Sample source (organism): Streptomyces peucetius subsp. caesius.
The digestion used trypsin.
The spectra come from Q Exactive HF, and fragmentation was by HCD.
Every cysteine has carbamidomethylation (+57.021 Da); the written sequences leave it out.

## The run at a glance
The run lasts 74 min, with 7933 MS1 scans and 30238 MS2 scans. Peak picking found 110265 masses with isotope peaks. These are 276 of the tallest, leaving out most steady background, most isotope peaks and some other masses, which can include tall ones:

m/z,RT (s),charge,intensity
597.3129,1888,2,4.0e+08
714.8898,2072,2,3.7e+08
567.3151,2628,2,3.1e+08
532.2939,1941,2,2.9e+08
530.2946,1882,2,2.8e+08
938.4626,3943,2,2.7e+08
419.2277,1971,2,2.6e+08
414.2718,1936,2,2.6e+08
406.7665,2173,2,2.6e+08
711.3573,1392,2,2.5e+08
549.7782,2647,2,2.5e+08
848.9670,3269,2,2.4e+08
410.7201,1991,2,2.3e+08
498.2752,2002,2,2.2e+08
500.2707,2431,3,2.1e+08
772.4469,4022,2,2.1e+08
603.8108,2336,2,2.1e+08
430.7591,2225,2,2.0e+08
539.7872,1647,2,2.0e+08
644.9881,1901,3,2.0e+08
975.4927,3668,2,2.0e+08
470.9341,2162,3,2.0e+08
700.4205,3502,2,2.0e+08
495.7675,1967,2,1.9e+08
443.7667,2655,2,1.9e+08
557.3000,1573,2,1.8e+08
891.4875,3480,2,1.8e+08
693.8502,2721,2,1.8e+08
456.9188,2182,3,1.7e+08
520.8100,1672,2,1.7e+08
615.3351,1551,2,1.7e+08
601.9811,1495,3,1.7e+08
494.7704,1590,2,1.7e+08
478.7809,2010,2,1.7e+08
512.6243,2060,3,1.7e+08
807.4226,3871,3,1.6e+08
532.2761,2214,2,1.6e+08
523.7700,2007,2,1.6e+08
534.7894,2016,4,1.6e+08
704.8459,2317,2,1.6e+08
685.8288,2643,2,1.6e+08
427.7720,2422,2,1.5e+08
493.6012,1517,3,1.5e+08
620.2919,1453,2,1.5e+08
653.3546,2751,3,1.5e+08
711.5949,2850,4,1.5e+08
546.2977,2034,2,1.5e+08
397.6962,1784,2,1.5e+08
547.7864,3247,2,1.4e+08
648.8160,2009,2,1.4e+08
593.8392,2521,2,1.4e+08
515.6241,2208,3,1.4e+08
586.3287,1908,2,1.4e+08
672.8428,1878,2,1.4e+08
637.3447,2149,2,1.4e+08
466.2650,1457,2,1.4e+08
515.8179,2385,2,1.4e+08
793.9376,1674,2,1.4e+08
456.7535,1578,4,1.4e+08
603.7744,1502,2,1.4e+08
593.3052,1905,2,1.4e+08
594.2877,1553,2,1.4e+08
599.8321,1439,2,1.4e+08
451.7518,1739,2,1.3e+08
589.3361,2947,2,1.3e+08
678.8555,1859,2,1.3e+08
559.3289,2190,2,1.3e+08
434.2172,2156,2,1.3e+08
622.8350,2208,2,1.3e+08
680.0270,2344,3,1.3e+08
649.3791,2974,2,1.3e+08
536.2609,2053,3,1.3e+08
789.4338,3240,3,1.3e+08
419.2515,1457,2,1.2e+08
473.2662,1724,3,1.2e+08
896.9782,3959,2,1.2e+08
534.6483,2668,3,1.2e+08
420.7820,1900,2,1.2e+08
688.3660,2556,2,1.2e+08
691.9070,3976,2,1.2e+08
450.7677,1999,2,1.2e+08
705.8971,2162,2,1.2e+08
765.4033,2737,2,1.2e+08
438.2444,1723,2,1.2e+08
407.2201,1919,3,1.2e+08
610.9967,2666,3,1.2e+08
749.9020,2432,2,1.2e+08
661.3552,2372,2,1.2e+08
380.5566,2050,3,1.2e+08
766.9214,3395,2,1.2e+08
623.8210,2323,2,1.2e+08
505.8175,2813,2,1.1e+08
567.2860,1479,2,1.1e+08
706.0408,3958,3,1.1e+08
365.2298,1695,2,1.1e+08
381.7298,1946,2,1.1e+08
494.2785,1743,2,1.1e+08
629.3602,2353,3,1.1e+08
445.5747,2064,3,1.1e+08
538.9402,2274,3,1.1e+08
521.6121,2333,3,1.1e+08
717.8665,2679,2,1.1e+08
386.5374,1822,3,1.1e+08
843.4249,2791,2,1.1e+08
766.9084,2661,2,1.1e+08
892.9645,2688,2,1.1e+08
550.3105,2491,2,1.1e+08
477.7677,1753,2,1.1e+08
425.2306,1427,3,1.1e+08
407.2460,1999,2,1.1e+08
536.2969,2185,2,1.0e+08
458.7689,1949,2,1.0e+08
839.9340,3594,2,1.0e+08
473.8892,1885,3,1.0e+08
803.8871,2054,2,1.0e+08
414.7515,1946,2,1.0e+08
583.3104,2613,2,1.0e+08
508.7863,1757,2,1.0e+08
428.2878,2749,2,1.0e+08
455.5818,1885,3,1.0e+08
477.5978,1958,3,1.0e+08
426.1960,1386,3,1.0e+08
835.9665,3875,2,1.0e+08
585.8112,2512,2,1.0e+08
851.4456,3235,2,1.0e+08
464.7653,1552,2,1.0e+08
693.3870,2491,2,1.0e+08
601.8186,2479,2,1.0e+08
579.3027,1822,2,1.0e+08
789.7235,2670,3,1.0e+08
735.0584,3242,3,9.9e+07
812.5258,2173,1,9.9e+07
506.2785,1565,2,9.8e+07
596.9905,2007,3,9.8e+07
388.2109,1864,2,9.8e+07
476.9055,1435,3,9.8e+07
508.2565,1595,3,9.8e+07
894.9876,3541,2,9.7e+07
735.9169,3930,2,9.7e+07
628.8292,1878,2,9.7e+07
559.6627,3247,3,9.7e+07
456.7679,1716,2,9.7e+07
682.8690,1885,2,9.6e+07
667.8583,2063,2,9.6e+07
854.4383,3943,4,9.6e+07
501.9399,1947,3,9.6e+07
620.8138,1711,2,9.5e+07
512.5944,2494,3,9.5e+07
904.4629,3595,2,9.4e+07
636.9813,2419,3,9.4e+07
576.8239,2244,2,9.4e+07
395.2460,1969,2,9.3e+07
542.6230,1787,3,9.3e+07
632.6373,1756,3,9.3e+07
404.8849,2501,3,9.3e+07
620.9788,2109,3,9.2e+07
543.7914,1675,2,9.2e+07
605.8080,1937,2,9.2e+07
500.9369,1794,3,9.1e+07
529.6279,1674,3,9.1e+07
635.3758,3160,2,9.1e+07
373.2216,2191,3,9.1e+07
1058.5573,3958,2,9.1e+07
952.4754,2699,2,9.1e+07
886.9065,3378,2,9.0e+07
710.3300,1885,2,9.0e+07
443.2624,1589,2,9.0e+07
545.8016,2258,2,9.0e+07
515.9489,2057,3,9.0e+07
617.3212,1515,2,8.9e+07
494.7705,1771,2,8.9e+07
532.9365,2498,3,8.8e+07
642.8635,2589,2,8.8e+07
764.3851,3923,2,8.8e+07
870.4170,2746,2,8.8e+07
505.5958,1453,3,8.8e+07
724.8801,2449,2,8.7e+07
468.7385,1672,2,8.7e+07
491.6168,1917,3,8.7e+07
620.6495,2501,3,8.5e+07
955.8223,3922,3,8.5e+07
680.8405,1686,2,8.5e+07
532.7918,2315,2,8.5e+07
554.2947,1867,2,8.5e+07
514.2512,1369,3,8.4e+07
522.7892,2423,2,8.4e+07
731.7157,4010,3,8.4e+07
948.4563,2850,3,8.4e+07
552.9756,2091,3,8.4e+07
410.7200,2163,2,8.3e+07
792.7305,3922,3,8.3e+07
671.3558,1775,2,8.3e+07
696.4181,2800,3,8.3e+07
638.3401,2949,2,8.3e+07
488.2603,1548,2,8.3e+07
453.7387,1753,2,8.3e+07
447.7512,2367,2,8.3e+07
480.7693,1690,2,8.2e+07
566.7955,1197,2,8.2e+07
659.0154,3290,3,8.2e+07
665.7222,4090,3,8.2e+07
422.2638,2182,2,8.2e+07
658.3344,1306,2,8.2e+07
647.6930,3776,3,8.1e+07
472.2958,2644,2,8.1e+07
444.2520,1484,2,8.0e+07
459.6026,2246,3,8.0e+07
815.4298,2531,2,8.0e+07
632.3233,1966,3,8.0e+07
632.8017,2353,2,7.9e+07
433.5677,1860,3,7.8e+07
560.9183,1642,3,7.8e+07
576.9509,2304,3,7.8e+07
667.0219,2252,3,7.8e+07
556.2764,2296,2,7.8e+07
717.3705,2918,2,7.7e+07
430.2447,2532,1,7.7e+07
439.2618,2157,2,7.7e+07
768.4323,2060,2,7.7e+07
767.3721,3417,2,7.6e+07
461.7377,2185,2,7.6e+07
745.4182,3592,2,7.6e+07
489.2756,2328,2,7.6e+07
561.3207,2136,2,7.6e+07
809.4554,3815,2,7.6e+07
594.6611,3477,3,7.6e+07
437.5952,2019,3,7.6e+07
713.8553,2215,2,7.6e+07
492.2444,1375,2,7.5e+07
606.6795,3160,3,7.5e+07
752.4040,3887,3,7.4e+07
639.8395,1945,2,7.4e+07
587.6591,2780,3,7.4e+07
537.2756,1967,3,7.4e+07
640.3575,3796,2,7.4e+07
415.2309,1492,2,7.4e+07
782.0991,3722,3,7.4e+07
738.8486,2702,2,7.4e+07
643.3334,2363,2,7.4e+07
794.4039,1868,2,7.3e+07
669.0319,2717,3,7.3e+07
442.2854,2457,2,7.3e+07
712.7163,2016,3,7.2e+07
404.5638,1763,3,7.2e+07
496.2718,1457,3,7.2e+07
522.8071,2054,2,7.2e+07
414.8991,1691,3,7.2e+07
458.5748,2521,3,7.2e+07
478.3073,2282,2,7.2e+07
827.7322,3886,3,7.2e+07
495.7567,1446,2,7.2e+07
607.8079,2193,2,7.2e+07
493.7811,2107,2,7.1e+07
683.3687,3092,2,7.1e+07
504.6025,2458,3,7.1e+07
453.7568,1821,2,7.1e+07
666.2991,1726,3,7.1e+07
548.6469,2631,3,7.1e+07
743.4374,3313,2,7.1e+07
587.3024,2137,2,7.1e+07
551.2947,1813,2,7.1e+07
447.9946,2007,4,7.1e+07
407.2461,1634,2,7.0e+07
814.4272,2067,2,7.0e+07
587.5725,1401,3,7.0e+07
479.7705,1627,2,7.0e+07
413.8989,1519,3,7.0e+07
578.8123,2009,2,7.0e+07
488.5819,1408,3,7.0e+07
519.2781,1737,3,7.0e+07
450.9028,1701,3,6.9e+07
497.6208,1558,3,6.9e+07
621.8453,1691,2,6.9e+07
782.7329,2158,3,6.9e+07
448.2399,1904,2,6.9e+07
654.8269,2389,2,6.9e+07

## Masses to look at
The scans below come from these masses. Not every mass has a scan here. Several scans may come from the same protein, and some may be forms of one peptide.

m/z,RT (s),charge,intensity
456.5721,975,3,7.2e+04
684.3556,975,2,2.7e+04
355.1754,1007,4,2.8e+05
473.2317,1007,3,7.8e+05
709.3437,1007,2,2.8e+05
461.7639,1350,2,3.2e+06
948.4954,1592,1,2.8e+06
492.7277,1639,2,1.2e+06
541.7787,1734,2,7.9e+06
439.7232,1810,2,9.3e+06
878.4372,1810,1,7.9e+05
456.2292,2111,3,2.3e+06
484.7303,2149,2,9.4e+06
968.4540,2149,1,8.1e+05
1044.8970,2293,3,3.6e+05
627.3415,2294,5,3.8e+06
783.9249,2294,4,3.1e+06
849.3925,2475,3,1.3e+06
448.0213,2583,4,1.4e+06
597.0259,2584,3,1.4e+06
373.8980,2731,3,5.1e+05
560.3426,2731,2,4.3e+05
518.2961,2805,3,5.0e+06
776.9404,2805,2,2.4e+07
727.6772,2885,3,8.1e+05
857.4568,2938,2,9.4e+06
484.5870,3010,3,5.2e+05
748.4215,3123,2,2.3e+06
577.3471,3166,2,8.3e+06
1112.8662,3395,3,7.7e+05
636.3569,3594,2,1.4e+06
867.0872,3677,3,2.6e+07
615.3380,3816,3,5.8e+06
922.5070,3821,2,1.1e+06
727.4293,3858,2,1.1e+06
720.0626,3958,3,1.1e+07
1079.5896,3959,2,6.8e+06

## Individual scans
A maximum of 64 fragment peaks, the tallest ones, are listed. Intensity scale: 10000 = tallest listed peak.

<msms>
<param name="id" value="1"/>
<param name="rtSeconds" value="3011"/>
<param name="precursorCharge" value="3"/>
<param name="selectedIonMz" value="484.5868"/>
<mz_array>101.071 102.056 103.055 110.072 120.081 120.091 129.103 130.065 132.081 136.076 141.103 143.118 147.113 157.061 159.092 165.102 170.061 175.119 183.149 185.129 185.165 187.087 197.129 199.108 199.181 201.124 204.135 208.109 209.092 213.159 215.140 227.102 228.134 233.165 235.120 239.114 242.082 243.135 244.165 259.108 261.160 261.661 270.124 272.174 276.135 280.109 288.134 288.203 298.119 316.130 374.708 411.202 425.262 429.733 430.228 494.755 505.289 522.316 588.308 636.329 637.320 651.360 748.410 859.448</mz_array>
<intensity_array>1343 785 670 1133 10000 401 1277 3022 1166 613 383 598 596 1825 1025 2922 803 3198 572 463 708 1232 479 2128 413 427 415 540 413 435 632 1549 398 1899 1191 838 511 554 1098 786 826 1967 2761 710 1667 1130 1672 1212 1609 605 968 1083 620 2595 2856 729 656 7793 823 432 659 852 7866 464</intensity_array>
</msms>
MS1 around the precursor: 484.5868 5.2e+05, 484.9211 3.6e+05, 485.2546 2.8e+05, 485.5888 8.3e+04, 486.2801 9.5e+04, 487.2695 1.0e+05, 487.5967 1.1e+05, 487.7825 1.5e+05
Top candidate: EWLFQPEPHLR
How sure: high
Other possibilities: none
Fragment assignments: 101.07 Q immonium, 102.06 a1, 110.07 H immonium, 120.08 F immonium, 159.09 W immonium, 175.12 y1, 199.11 internal PE-CO, 209.09 internal PE-H2O, 227.10 internal PE, 233.17 internal LF-CO, 235.12 internal PH, 261.16 internal LF, 261.66 y4^2, 276.14 internal FQ, 288.13 a2, 288.20 y2, 298.12 b2-H2O, 316.13 b2, 374.71 y6^2, 411.20 b3-H2O, 425.26 y3, 429.73 y7-H2O^2, 430.23 y7-NH3^2, 505.29 y4-NH3, 522.32 y4, 651.36 y5, 748.41 y6, 859.45 y7-NH3

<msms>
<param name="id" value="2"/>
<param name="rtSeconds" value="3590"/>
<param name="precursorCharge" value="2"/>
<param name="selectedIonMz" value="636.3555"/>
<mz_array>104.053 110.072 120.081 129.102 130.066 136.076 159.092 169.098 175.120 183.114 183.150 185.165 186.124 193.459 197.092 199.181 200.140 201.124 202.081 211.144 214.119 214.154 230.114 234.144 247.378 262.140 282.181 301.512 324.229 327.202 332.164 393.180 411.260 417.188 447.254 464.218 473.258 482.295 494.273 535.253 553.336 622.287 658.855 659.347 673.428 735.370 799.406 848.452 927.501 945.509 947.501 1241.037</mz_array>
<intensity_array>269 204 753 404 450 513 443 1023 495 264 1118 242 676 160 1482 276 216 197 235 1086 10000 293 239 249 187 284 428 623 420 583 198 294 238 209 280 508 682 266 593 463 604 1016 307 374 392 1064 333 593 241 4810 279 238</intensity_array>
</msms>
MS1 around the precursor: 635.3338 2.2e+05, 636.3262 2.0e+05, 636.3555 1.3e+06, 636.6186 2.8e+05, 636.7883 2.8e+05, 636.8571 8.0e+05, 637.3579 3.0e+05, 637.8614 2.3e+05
Top candidate: VNIPLLSAAMDK
How sure: high
Other possibilities: none
Fragment assignments: 104.05 M immonium, 129.10 y1-H2O, 183.11 internal LS-H2O, 183.15 internal IP-CO, 186.12 a2, 197.09 b2-NH3, 201.12 internal LS, 211.14 internal IP, 214.12 b2, 230.11 internal SAA, 262.14 y2, 324.23 internal IPL, 327.20 b3, 393.18 y3, 411.26 internal PLLS, 464.22 y4, 473.26 y9^2, 482.30 internal PLLSA, 535.25 y5, 553.34 internal PLLSAA, 622.29 y6, 735.37 y7, 848.45 y8, 927.50 y9-H2O, 945.51 y9

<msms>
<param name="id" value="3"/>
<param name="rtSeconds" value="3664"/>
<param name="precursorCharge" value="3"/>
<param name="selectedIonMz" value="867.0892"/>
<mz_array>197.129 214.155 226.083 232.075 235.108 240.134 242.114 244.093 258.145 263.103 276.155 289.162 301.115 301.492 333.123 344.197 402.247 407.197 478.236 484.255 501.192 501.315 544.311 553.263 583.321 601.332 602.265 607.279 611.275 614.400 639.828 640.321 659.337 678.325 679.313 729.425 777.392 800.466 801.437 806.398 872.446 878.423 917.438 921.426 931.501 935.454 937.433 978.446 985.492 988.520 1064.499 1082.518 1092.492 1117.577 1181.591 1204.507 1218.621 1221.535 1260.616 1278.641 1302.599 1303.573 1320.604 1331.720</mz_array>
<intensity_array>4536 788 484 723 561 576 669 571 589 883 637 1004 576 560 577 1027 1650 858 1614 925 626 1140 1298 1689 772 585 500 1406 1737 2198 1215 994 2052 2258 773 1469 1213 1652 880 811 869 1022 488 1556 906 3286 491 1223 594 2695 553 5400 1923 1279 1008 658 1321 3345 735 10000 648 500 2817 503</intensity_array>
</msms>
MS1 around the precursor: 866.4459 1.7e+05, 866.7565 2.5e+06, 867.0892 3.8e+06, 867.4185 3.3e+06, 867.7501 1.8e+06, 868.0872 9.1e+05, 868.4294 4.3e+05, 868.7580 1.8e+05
Top candidate: no confident match
Part of the spectrum fits: KAGTSVDFDGNEVPVFGTVAEAMEK/3 at m/z 866.75, with 276.16 y2, 407.20 y3, 478.24 y4, 544.31 b6, 607.28 y5, 659.34 b7, 878.42 y8, 921.43 b9, 935.45 y9, 1082.52 y10, 1092.49 b11, 1181.59 y11, 1221.54 b12, 1278.64 y12, 1320.60 b13

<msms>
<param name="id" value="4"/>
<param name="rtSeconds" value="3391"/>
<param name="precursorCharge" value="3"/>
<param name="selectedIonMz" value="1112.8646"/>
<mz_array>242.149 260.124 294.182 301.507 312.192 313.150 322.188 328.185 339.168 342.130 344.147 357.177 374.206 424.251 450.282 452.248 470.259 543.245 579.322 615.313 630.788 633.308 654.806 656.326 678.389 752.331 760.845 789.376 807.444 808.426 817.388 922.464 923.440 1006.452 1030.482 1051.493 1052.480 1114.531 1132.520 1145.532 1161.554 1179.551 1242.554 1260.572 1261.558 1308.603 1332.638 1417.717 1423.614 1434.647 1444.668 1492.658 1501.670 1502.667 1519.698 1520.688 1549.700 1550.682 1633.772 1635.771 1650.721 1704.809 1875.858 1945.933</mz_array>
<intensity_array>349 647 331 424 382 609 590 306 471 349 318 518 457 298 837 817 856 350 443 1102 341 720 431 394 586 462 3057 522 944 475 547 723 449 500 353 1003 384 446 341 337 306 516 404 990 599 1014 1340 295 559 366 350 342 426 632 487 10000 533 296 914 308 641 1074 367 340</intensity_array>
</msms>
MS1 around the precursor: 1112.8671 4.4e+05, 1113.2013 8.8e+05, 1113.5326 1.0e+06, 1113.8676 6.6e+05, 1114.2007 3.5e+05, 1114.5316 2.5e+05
Top candidate: TGTPIYGSDGVLDDAGIAIPDEQEDEVEKFR
How sure: high
Other possibilities: none
Fragment assignments: 242.15 internal AGI, 260.12 b3, 294.18 internal TPI-H2O, 312.19 internal TPI, 322.19 y2, 328.19 internal VLD, 339.17 b4-H2O, 342.13 internal PDE, 344.15 internal LDD, 357.18 b4, 374.21 internal PIY, 450.28 y3, 452.25 b5-H2O, 470.26 b5, 579.32 y4, 615.31 b6-H2O, 654.81 y10^2, 678.39 y5, 752.33 y12-NH3^2, 760.85 y12^2, 807.44 y6, 817.39 y13^2, 922.46 y7, 1030.48 b11-H2O, 1051.49 y8, 1161.55 y9-H2O, 1179.55 y9, 1308.60 y10, 1423.61 y11, 1444.67 b15-H2O, 1501.67 b16-H2O, 1502.67 y12-H2O, 1519.70 b16, 1520.69 y12, 1633.77 y13, 1704.81 y14, 1945.93 y17

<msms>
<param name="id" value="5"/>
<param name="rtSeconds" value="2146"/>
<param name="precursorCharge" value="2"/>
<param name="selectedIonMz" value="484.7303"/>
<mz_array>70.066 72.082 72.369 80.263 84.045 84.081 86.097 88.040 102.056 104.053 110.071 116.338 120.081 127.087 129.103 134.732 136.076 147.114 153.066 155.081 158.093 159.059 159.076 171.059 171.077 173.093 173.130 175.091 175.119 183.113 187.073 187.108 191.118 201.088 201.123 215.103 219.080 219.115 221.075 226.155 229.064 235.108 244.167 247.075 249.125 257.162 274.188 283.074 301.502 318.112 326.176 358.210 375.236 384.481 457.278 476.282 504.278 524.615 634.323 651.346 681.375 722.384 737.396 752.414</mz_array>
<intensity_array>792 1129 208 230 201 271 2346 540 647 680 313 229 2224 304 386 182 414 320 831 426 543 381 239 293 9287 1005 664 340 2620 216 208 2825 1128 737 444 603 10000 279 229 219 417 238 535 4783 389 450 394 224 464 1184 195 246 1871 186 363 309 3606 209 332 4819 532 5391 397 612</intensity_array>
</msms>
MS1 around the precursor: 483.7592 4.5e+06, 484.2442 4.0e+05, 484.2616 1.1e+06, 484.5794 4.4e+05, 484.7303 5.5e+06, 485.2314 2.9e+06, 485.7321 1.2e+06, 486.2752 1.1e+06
Top candidate: DMAFETVR
How sure: high
Other possibilities: none
Fragment assignments: 72.08 V immonium, 84.05 E-H2O immonium, 88.04 a1, 102.06 E immonium, 104.05 M immonium, 120.08 F immonium, 158.09 y1-NH3, 173.13 internal TV-CO, 175.12 y1, 183.11 internal TV-H2O, 191.12 internal AF-CO, 201.12 internal TV, 219.08 a2, 219.12 internal AF, 229.06 b2-H2O, 247.08 b2, 257.16 y2-NH3, 274.19 y2, 318.11 b3, 326.18 y5^2, 358.21 y3-NH3, 375.24 y3, 504.28 y4, 634.32 y5-NH3, 651.35 y5, 722.38 y6

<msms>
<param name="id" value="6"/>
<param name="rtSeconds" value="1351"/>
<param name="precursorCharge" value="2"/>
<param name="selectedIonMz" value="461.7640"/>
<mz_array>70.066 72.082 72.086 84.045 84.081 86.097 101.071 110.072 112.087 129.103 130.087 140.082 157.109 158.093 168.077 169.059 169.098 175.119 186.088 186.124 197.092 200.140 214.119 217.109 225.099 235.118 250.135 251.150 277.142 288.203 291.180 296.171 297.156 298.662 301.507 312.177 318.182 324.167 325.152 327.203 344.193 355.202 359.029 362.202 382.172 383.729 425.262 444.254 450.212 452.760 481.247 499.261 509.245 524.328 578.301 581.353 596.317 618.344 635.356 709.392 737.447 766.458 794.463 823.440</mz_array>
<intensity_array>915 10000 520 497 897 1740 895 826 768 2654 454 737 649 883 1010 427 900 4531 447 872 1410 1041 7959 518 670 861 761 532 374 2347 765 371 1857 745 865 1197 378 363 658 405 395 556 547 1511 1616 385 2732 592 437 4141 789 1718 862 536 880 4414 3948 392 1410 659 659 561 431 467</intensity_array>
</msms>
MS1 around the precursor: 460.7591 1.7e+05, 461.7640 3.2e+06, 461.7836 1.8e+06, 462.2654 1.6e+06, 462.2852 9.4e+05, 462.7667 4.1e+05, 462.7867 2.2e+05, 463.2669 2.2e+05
Top candidate: QGGVGVLHR
How sure: high
Other possibilities: none
Fragment assignments: 72.08 V immonium, 84.05 Q-NH3 immonium, 86.10 L/I immonium, 101.07 a1, 110.07 H immonium, 112.09 R-NH3 immonium, 157.11 y1-H2O, 158.09 a2, 168.08 b2-H2O, 169.06 b2-NH3, 175.12 y1, 186.09 b2, 214.12 internal GGV, 225.10 b3-H2O, 251.15 internal LH, 291.18 y5^2, 312.18 y2, 324.17 b4-H2O, 325.15 b4-NH3, 382.17 b5-NH3, 425.26 y3, 452.76 precursor-H2O^2, 524.33 y4, 581.35 y5, 737.45 y7, 794.46 y8

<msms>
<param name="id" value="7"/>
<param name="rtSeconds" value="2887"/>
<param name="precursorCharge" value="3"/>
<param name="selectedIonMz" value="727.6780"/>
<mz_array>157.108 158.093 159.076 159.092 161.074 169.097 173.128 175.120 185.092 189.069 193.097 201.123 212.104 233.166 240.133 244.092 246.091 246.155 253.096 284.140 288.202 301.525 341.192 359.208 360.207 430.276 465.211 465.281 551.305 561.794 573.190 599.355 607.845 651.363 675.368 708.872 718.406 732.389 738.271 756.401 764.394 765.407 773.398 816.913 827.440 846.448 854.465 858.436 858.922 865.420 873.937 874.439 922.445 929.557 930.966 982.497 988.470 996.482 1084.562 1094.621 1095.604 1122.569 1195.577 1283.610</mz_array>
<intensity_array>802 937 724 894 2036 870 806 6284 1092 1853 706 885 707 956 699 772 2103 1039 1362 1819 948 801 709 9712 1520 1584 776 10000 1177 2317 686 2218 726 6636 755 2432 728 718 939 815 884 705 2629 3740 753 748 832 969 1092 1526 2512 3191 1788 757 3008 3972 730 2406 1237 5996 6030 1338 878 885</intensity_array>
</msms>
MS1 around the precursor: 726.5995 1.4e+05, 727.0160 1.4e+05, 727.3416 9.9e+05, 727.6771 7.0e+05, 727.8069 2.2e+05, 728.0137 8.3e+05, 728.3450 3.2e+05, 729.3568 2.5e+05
Top candidate: unknown

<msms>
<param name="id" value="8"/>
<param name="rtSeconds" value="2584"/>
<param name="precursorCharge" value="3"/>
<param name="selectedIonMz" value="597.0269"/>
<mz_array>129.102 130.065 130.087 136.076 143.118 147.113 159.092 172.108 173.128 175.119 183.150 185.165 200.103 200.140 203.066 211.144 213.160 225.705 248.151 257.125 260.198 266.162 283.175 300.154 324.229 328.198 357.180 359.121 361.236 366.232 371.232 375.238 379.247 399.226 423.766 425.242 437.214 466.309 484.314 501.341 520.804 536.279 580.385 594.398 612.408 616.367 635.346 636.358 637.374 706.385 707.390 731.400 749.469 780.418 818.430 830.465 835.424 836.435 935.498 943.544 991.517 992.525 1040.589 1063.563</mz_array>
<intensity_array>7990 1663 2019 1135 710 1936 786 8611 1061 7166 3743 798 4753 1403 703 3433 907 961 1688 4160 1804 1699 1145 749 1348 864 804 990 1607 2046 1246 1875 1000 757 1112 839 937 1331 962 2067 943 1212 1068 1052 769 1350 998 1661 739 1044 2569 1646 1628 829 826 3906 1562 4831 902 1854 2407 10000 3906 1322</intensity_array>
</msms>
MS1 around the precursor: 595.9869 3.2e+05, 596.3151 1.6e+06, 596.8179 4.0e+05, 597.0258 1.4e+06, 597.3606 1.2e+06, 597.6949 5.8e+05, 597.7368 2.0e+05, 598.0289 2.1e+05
Top candidate: HKIEKLPLVDDAGILK
How sure: high
Other possibilities: none
Fragment assignments: 129.10 y1-H2O, 130.09 y1-NH3, 147.11 y1, 248.15 b2-H2O, 260.20 y2, 266.16 b2, 324.23 internal LPL, 357.18 internal DAGI, 359.12 internal DDAG, 361.24 b3-H2O, 366.23 b6-H2O^2, 371.23 internal KIE, 375.24 b6^2, 379.25 b3, 423.77 b7^2, 425.24 internal PLVD, 484.31 y5-NH3, 501.34 y5, 520.80 y10^2, 616.37 y6, 636.36 b11-NH3^2, 731.40 y7, 749.47 b6, 830.47 y8, 943.54 y9

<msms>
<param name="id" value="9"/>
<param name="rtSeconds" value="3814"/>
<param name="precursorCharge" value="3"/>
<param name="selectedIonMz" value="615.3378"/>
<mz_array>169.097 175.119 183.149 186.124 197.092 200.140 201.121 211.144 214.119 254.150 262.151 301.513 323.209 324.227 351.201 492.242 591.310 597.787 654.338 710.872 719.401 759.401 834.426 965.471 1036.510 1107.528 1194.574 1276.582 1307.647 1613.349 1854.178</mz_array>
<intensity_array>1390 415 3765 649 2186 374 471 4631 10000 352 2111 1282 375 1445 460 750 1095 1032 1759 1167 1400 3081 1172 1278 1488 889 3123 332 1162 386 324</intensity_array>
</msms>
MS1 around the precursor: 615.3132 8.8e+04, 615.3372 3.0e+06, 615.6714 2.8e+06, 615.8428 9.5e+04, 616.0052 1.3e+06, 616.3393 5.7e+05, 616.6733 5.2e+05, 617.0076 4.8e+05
Compared with scan 2, this peptide measures about 572.30 Da heavier. The peaks in common include scan 2's b2. Moved by the same mass: scan 2's y2 to 834.43 (y7 here), y3 to 965.47 (y8 here), y4 to 1036.51 (y9 here), y5 to 1107.53 (y10 here), y6 to 1194.57 (y11 here).
Top candidate: VNIPLLSAAMDKVTESR
How sure: high
Other possibilities: none
Fragment assignments: 175.12 y1, 183.15 internal IP-CO, 186.12 a2, 197.09 b2-NH3, 201.12 internal LS, 211.14 internal IP, 214.12 b2, 262.15 y2, 324.23 internal IPL, 351.20 y6-H2O^2, 492.24 y4, 591.31 y5, 597.79 y11^2, 654.34 y12^2, 710.87 y13^2, 719.40 y6, 759.40 y14^2, 834.43 y7, 965.47 y8, 1036.51 y9, 1107.53 y10, 1194.57 y11, 1307.65 y12

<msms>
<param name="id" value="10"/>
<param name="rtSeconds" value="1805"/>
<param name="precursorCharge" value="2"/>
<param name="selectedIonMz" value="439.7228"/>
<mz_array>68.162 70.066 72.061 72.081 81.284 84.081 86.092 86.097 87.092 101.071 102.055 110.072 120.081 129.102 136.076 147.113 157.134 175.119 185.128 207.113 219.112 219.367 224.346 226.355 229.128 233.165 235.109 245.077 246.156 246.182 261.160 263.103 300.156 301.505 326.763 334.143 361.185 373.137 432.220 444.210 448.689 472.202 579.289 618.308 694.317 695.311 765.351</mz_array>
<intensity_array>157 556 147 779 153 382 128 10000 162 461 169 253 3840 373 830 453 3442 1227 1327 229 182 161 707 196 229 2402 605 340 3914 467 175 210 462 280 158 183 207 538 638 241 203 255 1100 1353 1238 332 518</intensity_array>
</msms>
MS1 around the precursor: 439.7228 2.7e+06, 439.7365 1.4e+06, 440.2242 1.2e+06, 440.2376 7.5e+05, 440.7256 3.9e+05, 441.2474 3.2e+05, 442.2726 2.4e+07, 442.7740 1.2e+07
Top candidate: LADFADAR
How sure: high
Other possibilities: none
Fragment assignments: 86.10 L/I immonium, 120.08 F immonium, 157.13 a2, 175.12 y1, 185.13 b2, 219.11 internal FA, 229.13 y2-NH3, 235.11 internal DF-CO, 246.16 y2, 263.10 internal DF, 300.16 b3, 334.14 internal ADF, 361.19 y3, 432.22 y4, 579.29 y5, 694.32 y6, 765.35 y7

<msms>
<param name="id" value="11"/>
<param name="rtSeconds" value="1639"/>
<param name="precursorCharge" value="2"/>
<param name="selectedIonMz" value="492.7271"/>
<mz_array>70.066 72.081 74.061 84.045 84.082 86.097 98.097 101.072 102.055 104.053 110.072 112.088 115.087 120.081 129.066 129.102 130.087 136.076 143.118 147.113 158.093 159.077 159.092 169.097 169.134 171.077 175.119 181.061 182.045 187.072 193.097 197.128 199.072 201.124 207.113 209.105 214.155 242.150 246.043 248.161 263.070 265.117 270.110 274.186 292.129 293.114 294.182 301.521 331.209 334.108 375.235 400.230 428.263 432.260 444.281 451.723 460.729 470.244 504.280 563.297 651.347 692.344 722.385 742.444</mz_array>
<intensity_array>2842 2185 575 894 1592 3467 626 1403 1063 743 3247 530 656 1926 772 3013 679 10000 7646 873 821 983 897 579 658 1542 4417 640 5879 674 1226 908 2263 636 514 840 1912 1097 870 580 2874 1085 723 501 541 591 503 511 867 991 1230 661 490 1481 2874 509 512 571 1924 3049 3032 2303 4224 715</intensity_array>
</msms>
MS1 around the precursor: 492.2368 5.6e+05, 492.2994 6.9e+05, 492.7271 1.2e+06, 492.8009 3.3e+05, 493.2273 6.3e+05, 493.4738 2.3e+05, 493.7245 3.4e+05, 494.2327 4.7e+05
Against scan 5, the neutral mass is about 15.99 Da heavier. Recurring here: that scan's y1, y2, y3, y4, y5 and y6. Shifted by that mass: that scan's b2 to 263.07, b3 to 334.11.
Top candidate: DM(ox)AFETVR
How sure: high
Other possibilities: none
Fragment assignments: 72.08 V immonium, 74.06 T immonium, 84.05 E-H2O immonium, 102.06 E immonium, 104.05 M immonium, 112.09 R-NH3 immonium, 120.08 F immonium, 158.09 y1-NH3, 175.12 y1, 199.07 b2-CH4SO, 263.07 b2, 270.11 b3-CH4SO, 274.19 y2, 334.11 b3, 375.24 y3, 460.73 precursor-CH4SO^2, 504.28 y4, 651.35 y5, 722.39 y6

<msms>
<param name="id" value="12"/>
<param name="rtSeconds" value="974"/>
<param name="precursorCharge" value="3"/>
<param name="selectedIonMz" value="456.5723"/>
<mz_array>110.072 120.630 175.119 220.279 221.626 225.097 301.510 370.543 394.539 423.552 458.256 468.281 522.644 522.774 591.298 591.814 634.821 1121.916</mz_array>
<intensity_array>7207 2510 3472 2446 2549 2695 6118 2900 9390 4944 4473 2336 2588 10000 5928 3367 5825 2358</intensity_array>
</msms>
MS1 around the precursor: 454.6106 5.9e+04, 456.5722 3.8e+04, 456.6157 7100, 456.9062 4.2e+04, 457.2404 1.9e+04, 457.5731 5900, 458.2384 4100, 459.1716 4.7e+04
Top candidate: VSHEVEREQVR
How sure: fairly high
Other possibilities: none
Fragment assignments: 110.07 H immonium, 175.12 y1, 225.10 internal SH, 394.54 y9^3, 423.55 y10^3, 458.26 y7^2, 522.77 y8^2, 591.30 y9^2, 634.82 y10^2

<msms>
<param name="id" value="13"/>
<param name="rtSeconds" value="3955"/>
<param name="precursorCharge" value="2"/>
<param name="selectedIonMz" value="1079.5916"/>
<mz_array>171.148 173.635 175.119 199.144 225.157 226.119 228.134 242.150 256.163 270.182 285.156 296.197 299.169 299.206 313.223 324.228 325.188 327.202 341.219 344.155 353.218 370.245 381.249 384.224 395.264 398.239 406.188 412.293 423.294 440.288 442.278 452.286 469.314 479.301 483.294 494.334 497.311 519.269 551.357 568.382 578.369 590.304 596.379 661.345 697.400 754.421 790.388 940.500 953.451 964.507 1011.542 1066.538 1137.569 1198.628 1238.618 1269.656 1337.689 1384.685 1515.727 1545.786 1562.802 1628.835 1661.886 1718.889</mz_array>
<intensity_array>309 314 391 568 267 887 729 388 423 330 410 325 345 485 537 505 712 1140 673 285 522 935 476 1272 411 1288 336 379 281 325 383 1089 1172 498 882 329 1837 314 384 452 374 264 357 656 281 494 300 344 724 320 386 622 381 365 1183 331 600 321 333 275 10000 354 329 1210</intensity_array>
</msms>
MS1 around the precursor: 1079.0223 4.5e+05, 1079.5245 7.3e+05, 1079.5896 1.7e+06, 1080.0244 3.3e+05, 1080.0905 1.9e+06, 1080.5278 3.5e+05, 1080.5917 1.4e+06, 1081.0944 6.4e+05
Top candidate: VVAGIGVPQVTAIYEAALACR
How sure: high
Other possibilities: none
Fragment assignments: 171.15 a2, 175.12 y1, 199.14 b2, 226.12 internal PQ, 228.13 internal QV, 242.15 internal AGI, 270.18 b3, 299.17 internal AGIG, 299.21 a4, 325.19 internal VPQ, 327.20 b4, 341.22 internal VAGI, 406.19 y3, 412.29 a5, 440.29 b5, 469.31 a6, 479.30 b6-H2O, 497.31 b6, 519.27 y4, 568.38 a7, 578.37 b7-H2O, 590.30 y5, 596.38 b7, 661.35 y6, 790.39 y7, 953.45 y8, 1066.54 y9, 1137.57 y10, 1238.62 y11, 1337.69 y12, 1545.79 y14-NH3, 1562.80 y14, 1718.89 y16

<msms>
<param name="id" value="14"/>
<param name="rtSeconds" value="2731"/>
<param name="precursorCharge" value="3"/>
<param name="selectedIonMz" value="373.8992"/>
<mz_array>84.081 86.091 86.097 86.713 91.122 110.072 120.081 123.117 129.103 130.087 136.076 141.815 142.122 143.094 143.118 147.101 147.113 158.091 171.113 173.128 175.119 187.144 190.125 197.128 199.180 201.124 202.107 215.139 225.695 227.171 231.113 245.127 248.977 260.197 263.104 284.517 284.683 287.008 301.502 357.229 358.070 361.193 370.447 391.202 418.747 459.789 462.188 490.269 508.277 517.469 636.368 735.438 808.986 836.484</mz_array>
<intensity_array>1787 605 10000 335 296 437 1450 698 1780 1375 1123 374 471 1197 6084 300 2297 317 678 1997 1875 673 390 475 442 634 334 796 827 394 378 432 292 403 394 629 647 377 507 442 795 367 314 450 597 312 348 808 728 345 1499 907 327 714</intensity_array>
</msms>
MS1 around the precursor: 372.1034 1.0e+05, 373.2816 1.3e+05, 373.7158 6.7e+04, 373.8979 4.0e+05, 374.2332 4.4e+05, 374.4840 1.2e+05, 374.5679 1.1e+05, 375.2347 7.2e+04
Top candidate: GLITVKDFVK
How sure: high
Other possibilities: none
Fragment assignments: 84.08 K-NH3 immonium, 86.10 L/I immonium, 120.08 F immonium, 129.10 y1-H2O, 130.09 y1-NH3, 143.12 a2, 147.11 y1, 171.11 b2, 173.13 internal TV-CO, 187.14 internal IT-CO, 197.13 y3^2, 201.12 internal TV, 215.14 internal IT, 263.10 internal DF, 418.75 y7^2, 490.27 y4-H2O, 508.28 y4, 636.37 y5, 735.44 y6, 836.48 y7

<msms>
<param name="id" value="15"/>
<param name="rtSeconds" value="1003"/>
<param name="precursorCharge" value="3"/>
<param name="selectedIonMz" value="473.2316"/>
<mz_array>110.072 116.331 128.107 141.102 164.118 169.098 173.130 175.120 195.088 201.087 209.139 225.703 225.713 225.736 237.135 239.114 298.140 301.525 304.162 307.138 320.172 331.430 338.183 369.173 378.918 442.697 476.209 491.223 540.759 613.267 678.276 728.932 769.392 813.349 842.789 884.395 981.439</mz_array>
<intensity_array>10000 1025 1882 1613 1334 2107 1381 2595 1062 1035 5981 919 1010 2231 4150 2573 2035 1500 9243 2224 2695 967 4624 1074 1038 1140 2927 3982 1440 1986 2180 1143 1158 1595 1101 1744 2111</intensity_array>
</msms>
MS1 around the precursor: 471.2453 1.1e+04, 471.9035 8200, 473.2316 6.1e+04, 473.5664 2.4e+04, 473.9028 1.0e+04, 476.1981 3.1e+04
Top candidate: VTHVPAEAHGDER
How sure: high
Other possibilities: none
Fragment assignments: 110.07 H immonium, 141.10 internal PA-CO, 169.10 internal PA, 173.13 a2, 175.12 y1, 195.09 internal HG, 201.09 internal AE, 209.14 internal HV-CO, 237.14 internal HV, 239.11 internal TH, 298.14 internal PAE, 304.16 y2, 307.14 y5^2, 320.17 b3-H2O, 338.18 b3, 442.70 y8^2, 476.21 y4, 491.22 y9^2, 540.76 y10^2, 613.27 y5, 813.35 y7, 884.40 y8, 981.44 y9

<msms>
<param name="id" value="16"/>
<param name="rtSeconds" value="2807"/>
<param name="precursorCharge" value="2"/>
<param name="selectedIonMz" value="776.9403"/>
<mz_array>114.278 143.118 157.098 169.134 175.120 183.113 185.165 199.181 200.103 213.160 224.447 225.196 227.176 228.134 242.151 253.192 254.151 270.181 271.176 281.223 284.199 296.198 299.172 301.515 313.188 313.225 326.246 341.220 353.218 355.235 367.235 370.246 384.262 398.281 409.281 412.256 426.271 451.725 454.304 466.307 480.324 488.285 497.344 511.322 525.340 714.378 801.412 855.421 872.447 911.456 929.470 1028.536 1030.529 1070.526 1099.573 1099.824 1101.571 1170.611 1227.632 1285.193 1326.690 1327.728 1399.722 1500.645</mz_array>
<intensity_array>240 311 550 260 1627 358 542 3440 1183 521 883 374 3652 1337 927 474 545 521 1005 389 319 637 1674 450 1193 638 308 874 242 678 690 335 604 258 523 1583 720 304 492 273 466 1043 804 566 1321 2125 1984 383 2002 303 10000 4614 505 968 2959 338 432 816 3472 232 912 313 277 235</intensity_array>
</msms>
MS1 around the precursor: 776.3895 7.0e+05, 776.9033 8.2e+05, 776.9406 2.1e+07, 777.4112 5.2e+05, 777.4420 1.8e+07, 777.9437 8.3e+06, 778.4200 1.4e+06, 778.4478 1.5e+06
Top candidate: LLVGAAVGASPEALER
How sure: high
Other possibilities: none
Fragment assignments: 157.10 internal VG, 175.12 y1, 185.17 internal LV-CO, 199.18 a2, 200.10 internal GAA, 213.16 internal LV, 227.18 b2, 228.13 internal VGA, 242.15 internal AAV, 270.18 internal LVG, 299.17 internal VGAA, 326.25 b3, 341.22 internal LVGA, 454.30 b5, 488.29 y4, 497.34 a6, 525.34 b6, 714.38 y6, 801.41 y7, 855.42 y8-NH3, 872.45 y8, 911.46 y9-H2O, 929.47 y9, 1028.54 y10, 1099.57 y11, 1170.61 y12, 1227.63 y13, 1326.69 y14

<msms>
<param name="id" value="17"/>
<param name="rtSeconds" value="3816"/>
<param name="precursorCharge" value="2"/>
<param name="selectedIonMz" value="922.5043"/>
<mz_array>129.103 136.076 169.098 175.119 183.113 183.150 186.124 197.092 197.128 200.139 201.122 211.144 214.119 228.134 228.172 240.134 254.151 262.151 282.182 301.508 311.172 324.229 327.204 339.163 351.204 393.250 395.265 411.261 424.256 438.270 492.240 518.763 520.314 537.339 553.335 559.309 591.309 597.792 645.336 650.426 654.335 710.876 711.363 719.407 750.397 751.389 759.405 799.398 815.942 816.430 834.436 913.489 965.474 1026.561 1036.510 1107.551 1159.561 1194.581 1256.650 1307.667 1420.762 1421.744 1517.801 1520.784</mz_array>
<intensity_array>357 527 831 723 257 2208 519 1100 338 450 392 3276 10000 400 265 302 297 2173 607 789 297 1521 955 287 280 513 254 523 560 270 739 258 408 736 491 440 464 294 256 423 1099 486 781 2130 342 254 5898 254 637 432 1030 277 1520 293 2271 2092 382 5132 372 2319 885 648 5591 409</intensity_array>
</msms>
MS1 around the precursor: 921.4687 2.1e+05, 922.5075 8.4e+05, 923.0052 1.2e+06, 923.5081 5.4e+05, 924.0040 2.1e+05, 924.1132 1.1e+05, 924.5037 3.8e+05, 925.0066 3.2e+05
Same neutral mass as scan 9, at another charge and at about the same time. Shared peaks include scan 9's y9, y10, y11, y11^2, y12, y12^2, y13^2 and y14^2.
Top candidate: VNIPLLSAAMDKVTESR
How sure: high
Other possibilities: none
Fragment assignments: 175.12 y1, 183.11 internal LS-H2O, 183.15 internal IP-CO, 186.12 a2, 197.09 b2-NH3, 200.14 internal NI-CO, 201.12 internal LS, 211.14 internal IP, 214.12 b2, 228.13 internal NI, 228.17 internal KV, 262.15 y2, 324.23 internal IPL, 327.20 b3, 411.26 internal PLLS, 424.26 b4, 438.27 internal NIPL, 492.24 y4, 518.76 y9^2, 520.31 b5-NH3, 537.34 b5, 553.34 internal PLLSAA, 591.31 y5, 597.79 y11^2, 645.34 y12-H2O^2, 650.43 b6, 654.34 y12^2, 710.88 y13^2, 719.41 y6, 750.40 y14-H2O^2, 759.41 y14^2, 815.94 y15^2, 816.43 y7-H2O, 834.44 y7, 913.49 precursor-H2O^2, 965.47 y8, 1036.51 y9, 1107.55 y10, 1194.58 y11, 1307.67 y12, 1420.76 y13, 1517.80 y14

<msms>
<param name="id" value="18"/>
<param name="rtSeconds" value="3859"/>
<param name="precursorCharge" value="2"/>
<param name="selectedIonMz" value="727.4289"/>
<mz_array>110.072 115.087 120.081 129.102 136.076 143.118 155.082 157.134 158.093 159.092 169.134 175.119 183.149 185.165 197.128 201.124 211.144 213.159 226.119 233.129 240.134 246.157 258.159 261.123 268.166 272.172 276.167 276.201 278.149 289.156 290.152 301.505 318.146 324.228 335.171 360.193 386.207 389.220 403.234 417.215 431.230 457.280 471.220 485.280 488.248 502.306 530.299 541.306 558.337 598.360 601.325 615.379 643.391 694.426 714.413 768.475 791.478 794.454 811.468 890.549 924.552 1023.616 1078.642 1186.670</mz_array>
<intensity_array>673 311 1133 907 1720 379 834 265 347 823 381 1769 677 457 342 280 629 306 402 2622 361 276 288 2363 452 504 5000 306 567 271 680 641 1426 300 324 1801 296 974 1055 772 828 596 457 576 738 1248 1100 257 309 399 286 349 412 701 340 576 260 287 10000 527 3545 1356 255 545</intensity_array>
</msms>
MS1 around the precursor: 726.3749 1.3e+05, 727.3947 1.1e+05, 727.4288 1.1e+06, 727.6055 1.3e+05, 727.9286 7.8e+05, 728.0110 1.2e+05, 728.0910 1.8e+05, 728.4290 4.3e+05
Top candidate: LGPYVLPLLPDTR
How sure: high
Other possibilities: none
Fragment assignments: 136.08 Y immonium, 143.12 a2, 155.08 internal GP, 158.09 y1-NH3, 175.12 y1, 183.15 internal LP-CO, 185.17 internal VL-CO, 211.14 internal LP, 213.16 internal VL, 233.13 internal PY-CO, 258.16 y2-H2O, 261.12 internal PY, 268.17 b3, 276.17 y2, 318.15 internal GPY, 324.23 internal LPL, 360.19 internal PYV, 403.23 a4, 417.22 internal GPYV, 431.23 b4, 471.22 y4-NH3, 488.25 y4, 502.31 a5, 530.30 b5, 601.33 y5, 643.39 b6, 714.41 y6, 811.47 y7, 924.55 y8, 1023.62 y9, 1186.67 y10

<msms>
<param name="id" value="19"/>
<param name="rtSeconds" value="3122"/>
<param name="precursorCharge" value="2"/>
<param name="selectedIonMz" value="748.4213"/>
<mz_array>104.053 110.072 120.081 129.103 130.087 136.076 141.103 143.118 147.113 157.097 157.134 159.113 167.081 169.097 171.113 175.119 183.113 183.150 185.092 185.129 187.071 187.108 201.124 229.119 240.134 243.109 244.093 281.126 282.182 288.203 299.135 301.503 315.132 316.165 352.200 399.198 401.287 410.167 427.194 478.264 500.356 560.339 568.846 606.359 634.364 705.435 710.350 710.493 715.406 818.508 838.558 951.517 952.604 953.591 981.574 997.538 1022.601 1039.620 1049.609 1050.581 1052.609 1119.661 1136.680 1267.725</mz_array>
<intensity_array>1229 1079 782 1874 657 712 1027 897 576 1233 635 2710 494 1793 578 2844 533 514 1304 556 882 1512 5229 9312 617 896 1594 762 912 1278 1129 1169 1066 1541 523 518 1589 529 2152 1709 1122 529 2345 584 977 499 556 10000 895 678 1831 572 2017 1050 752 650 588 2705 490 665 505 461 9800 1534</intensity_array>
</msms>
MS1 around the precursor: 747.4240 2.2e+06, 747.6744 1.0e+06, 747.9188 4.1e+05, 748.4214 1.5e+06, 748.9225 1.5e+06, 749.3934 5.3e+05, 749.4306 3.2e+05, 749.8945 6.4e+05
Top candidate: VEMPSNQPIVLLR
How sure: high
Other possibilities: none
Fragment assignments: 104.05 M immonium, 157.10 internal PS-CO, 167.08 internal PS-H2O, 175.12 y1, 185.09 internal PS, 201.12 a2, 229.12 b2, 243.11 internal NQ, 281.13 internal PSN-H2O, 288.20 y2, 299.14 internal PSN, 401.29 y3, 427.19 internal PSNQ, 500.36 y4, 568.85 y10^2, 634.36 y11^2, 710.49 y6, 838.56 y7, 1022.60 y9-NH3, 1039.62 y9, 1119.66 y10-NH3, 1136.68 y10, 1267.73 y11

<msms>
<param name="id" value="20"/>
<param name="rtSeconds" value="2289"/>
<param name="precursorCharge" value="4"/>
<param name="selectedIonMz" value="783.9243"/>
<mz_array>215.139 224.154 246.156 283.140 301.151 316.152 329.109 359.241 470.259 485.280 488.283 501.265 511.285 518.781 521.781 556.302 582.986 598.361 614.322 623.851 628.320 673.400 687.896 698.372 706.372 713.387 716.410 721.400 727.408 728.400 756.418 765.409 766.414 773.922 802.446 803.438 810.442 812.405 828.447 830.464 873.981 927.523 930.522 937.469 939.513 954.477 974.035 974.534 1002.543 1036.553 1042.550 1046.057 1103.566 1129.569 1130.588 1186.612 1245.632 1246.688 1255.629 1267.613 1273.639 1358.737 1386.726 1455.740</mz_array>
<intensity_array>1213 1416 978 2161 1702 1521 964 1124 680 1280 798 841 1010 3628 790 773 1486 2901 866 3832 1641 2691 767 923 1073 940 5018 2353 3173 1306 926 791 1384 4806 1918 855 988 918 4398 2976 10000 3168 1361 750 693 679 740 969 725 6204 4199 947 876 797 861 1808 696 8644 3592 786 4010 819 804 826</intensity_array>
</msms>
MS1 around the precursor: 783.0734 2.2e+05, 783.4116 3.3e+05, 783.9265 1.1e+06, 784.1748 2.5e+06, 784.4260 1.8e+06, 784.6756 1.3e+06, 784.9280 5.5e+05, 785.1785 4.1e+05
Top candidate: TINRLETVDSGSISIDGKPLPHEGKELAR
How sure: high
Other possibilities: none
Fragment assignments: 215.14 b2, 246.16 y2, 301.15 internal DGK, 316.15 internal TVD, 359.24 y3, 470.26 y8^2, 485.28 b4, 488.28 y4, 518.78 y9^2, 521.78 b9^2, 582.99 y16^3, 598.36 b5, 623.85 y11^2, 628.32 b12-H2O^2, 673.40 y6, 687.90 y12^2, 716.41 y13^2, 727.41 b6, 765.41 y14-NH3^2, 773.92 y14^2, 802.45 y7, 810.44 b7-H2O, 828.45 b7, 830.46 y15^2, 873.98 y16^2, 927.52 b8, 930.52 y17^2, 939.51 y8, 974.04 y18^2, 974.53 y18^2 isotope, 1002.54 y19^2, 1036.55 y9, 1042.55 b9, 1046.06 y20^2, 1103.57 y21^2, 1129.57 b10, 1186.61 b11, 1246.69 y11, 1255.63 b12-H2O, 1273.64 b12, 1358.74 a13, 1386.73 b13, 1455.74 b14-H2O

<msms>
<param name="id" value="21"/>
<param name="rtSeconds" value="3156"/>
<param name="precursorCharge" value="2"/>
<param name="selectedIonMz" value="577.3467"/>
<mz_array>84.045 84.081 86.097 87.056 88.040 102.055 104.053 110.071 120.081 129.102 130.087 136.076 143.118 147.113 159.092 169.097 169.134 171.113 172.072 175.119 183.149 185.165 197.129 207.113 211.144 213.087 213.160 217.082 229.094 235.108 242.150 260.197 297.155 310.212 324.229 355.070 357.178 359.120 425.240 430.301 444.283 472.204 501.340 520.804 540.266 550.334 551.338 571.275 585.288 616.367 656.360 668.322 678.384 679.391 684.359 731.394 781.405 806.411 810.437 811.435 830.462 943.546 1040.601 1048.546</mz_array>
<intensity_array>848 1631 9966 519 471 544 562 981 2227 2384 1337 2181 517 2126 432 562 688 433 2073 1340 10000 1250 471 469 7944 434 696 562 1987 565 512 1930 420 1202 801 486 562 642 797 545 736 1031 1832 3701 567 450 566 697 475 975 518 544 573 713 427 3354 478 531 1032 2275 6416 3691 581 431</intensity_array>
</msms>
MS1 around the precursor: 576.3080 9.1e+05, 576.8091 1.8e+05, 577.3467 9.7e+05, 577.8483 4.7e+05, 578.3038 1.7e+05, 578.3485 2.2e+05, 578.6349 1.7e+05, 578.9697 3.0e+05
Relative to scan 8, this peptide measures about 635.38 Da lighter. Shared peaks include that scan's y1, y2, y5, y6, y7, y8, y9 and y10^2.
Top candidate: LPLVDDAGILK
How sure: high
Other possibilities: none
Fragment assignments: 84.08 K-NH3 immonium, 86.10 L/I immonium, 88.04 D immonium, 129.10 y1-H2O, 130.09 y1-NH3, 143.12 internal GI-CO, 147.11 y1, 171.11 internal GI, 183.15 a2, 185.17 internal LV-CO, 211.14 b2, 213.16 internal LV, 242.15 internal AGI, 260.20 y2, 310.21 internal PLV, 324.23 b3, 357.18 internal DAGI, 359.12 internal DDAG, 425.24 internal PLVD, 430.30 y4, 501.34 y5, 520.80 y10^2, 540.27 internal PLVDD, 616.37 y6, 731.39 y7, 781.41 b8, 830.46 y8, 943.55 y9, 1040.60 y10

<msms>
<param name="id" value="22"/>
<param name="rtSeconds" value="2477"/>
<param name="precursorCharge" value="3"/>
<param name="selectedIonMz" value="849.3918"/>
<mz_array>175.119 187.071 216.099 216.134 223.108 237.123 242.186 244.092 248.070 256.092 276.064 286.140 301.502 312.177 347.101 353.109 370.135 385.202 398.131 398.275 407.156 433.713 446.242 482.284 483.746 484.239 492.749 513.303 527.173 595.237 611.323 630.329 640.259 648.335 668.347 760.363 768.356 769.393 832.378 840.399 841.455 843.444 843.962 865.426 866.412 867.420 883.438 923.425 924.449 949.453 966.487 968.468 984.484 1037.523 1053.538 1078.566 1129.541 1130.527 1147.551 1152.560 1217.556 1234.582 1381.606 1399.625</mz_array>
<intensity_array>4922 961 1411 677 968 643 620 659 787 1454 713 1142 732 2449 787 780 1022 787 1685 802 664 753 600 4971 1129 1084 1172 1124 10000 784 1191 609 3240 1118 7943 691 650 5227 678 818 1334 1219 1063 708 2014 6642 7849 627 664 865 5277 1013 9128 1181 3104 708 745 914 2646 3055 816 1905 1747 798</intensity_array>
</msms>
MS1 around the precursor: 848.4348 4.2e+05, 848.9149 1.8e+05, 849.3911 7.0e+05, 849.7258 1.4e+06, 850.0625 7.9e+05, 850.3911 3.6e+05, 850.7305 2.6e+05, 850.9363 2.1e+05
Top candidate: (pyro)-QGDNELKVVADCSYTNTGEGLHR
How sure: high
Other possibilities: none
Fragment assignments: 175.12 y1, 187.07 internal AD, 216.10 internal TN, 242.19 internal LK, 244.09 internal NE, 248.07 internal CS, 256.09 a3, 276.06 internal DC, 286.14 internal VAD, 312.18 y2, 347.10 internal ADC, 370.14 a4, 385.20 y7^2, 398.13 b4, 398.28 internal KVVA, 433.71 y8-NH3^2, 482.28 y4, 483.75 b9^2, 484.24 y9-NH3^2, 492.75 y9^2, 527.17 b5, 611.32 y5, 640.26 b6, 668.35 y6, 768.36 b7, 769.39 y7, 832.38 b15^2, 865.43 y8-H2O, 866.41 y8-NH3, 867.42 b8, 883.44 y8, 949.45 b9-NH3, 966.49 b9, 984.48 y9, 1037.52 b10, 1129.54 y10-H2O, 1130.53 y10-NH3, 1147.55 y10, 1152.56 b11, 1217.56 y11-NH3, 1234.58 y11, 1381.61 b13-H2O, 1399.63 b13

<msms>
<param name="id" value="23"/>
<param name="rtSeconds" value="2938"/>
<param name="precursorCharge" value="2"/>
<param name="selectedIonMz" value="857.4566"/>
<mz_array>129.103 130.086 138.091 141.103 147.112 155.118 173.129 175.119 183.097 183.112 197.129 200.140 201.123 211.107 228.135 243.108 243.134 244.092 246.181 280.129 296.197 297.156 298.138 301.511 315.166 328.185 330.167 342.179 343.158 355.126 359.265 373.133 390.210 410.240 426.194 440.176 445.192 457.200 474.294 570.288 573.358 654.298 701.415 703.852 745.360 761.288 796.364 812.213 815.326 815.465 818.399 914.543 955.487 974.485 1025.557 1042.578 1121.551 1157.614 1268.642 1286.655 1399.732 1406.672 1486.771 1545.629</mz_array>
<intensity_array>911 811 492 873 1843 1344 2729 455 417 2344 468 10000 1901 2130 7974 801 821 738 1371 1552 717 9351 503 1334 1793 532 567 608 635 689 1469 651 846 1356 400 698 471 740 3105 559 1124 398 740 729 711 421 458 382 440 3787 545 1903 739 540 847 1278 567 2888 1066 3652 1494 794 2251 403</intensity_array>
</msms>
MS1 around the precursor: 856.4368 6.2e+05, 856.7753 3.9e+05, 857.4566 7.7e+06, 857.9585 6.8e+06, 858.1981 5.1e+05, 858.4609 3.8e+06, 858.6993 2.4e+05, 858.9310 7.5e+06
Top candidate: NLSIEDQVNQVDLVK
How sure: high
Other possibilities: none
Fragment assignments: 129.10 y1-H2O, 130.09 y1-NH3, 147.11 y1, 173.13 internal LS-CO, 183.11 internal LS-H2O, 200.14 a2, 201.12 internal LS, 211.11 b2-NH3, 228.14 b2, 243.11 internal NQ, 243.13 internal IE, 244.09 internal DQ, 246.18 y2, 297.16 b3-H2O, 298.14 b3-NH3, 315.17 b3, 328.19 internal VDL, 330.17 internal SIE, 342.18 internal QVN, 343.16 internal DQV, 355.13 internal EDQ-H2O, 359.27 y3, 373.13 internal EDQ, 410.24 b4-H2O, 445.19 internal SIED, 457.20 internal DQVN, 474.29 y4, 573.36 y5, 654.30 b6-H2O, 701.42 y6, 815.47 y7, 914.54 y8, 1025.56 y9-NH3, 1042.58 y9, 1157.61 y10, 1268.64 y11-H2O, 1286.66 y11, 1399.73 y12, 1486.77 y13

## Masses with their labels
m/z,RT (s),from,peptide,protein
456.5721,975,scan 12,VSHEVEREQVR,Methylmalonyl-CoA mutase family protein (A0ABY6IBS6)
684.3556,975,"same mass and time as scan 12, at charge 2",VSHEVEREQVR,Methylmalonyl-CoA mutase family protein (A0ABY6IBS6)
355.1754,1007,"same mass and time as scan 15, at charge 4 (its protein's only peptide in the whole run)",VTHVPAEAHGDER,DinB family protein (A0ABY6I9Q2) (rests on one peptide)
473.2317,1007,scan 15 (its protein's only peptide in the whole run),VTHVPAEAHGDER,DinB family protein (A0ABY6I9Q2) (rests on one peptide)
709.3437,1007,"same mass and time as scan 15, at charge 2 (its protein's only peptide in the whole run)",VTHVPAEAHGDER,DinB family protein (A0ABY6I9Q2) (rests on one peptide)
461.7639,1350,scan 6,QGGVGVLHR,guaB
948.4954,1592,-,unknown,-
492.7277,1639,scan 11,DM(ox)AFETVR,guaB
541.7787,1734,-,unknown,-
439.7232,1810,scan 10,LADFADAR,-
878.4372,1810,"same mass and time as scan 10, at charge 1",LADFADAR,-
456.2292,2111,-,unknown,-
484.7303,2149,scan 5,DMAFETVR,guaB
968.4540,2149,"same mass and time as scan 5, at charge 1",DMAFETVR,guaB
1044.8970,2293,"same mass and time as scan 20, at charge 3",TINRLETVDSGSISIDGKPLPHEGKELAR,-
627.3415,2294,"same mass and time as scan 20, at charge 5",TINRLETVDSGSISIDGKPLPHEGKELAR,-
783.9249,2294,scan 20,TINRLETVDSGSISIDGKPLPHEGKELAR,-
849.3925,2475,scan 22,(pyro)-QGDNELKVVADCSYTNTGEGLHR,-
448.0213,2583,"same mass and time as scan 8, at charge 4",HKIEKLPLVDDAGILK,guaB
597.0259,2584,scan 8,HKIEKLPLVDDAGILK,guaB
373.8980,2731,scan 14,GLITVKDFVK,guaB
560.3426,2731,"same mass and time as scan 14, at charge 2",GLITVKDFVK,guaB
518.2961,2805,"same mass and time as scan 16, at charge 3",LLVGAAVGASPEALER,guaB
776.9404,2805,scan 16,LLVGAAVGASPEALER,guaB
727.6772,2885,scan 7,unknown,-
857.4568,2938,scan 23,NLSIEDQVNQVDLVK,guaB
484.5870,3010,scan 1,EWLFQPEPHLR,Methylmalonyl-CoA mutase family protein (A0ABY6IBS6)
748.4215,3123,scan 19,VEMPSNQPIVLLR,Bifunctional nuclease family protein (A0ABY6I1Z0)
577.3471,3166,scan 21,LPLVDDAGILK,guaB
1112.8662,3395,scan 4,TGTPIYGSDGVLDDAGIAIPDEQEDEVEKFR,Bifunctional nuclease family protein (A0ABY6I1Z0)
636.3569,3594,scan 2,VNIPLLSAAMDK,guaB
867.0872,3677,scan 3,unknown,-
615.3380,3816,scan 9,VNIPLLSAAMDKVTESR,guaB
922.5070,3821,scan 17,VNIPLLSAAMDKVTESR,guaB
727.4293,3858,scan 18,LGPYVLPLLPDTR,-
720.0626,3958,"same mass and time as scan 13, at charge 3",VVAGIGVPQVTAIYEAALACR,guaB
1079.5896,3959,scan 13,VVAGIGVPQVTAIYEAALACR,guaB

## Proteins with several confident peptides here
- Scans 1 and 12: 2 peptides of Methylmalonyl-CoA mutase family protein (OGH68_25270, A0ABY6IBS6). These scans cover residues 200-210 and 491-501 of its 566 residues.
- Scans 2, 5, 6, 8, 9, 11, 13, 14, 16, 17, 21 and 23: 10 peptides of Inosine-5'-monophosphate dehydrogenase (guaB, A0ABY6IA49). These scans cover residues 47-63, 71-94, 145-152, 184-209, 224-239 and 314-334 of its 499 residues.
- Scans 4 and 19: 2 peptides of Bifunctional nuclease family protein (OGH68_05570, A0ABY6I1Z0). These scans cover residues 11-23 and 111-141 of its 157 residues.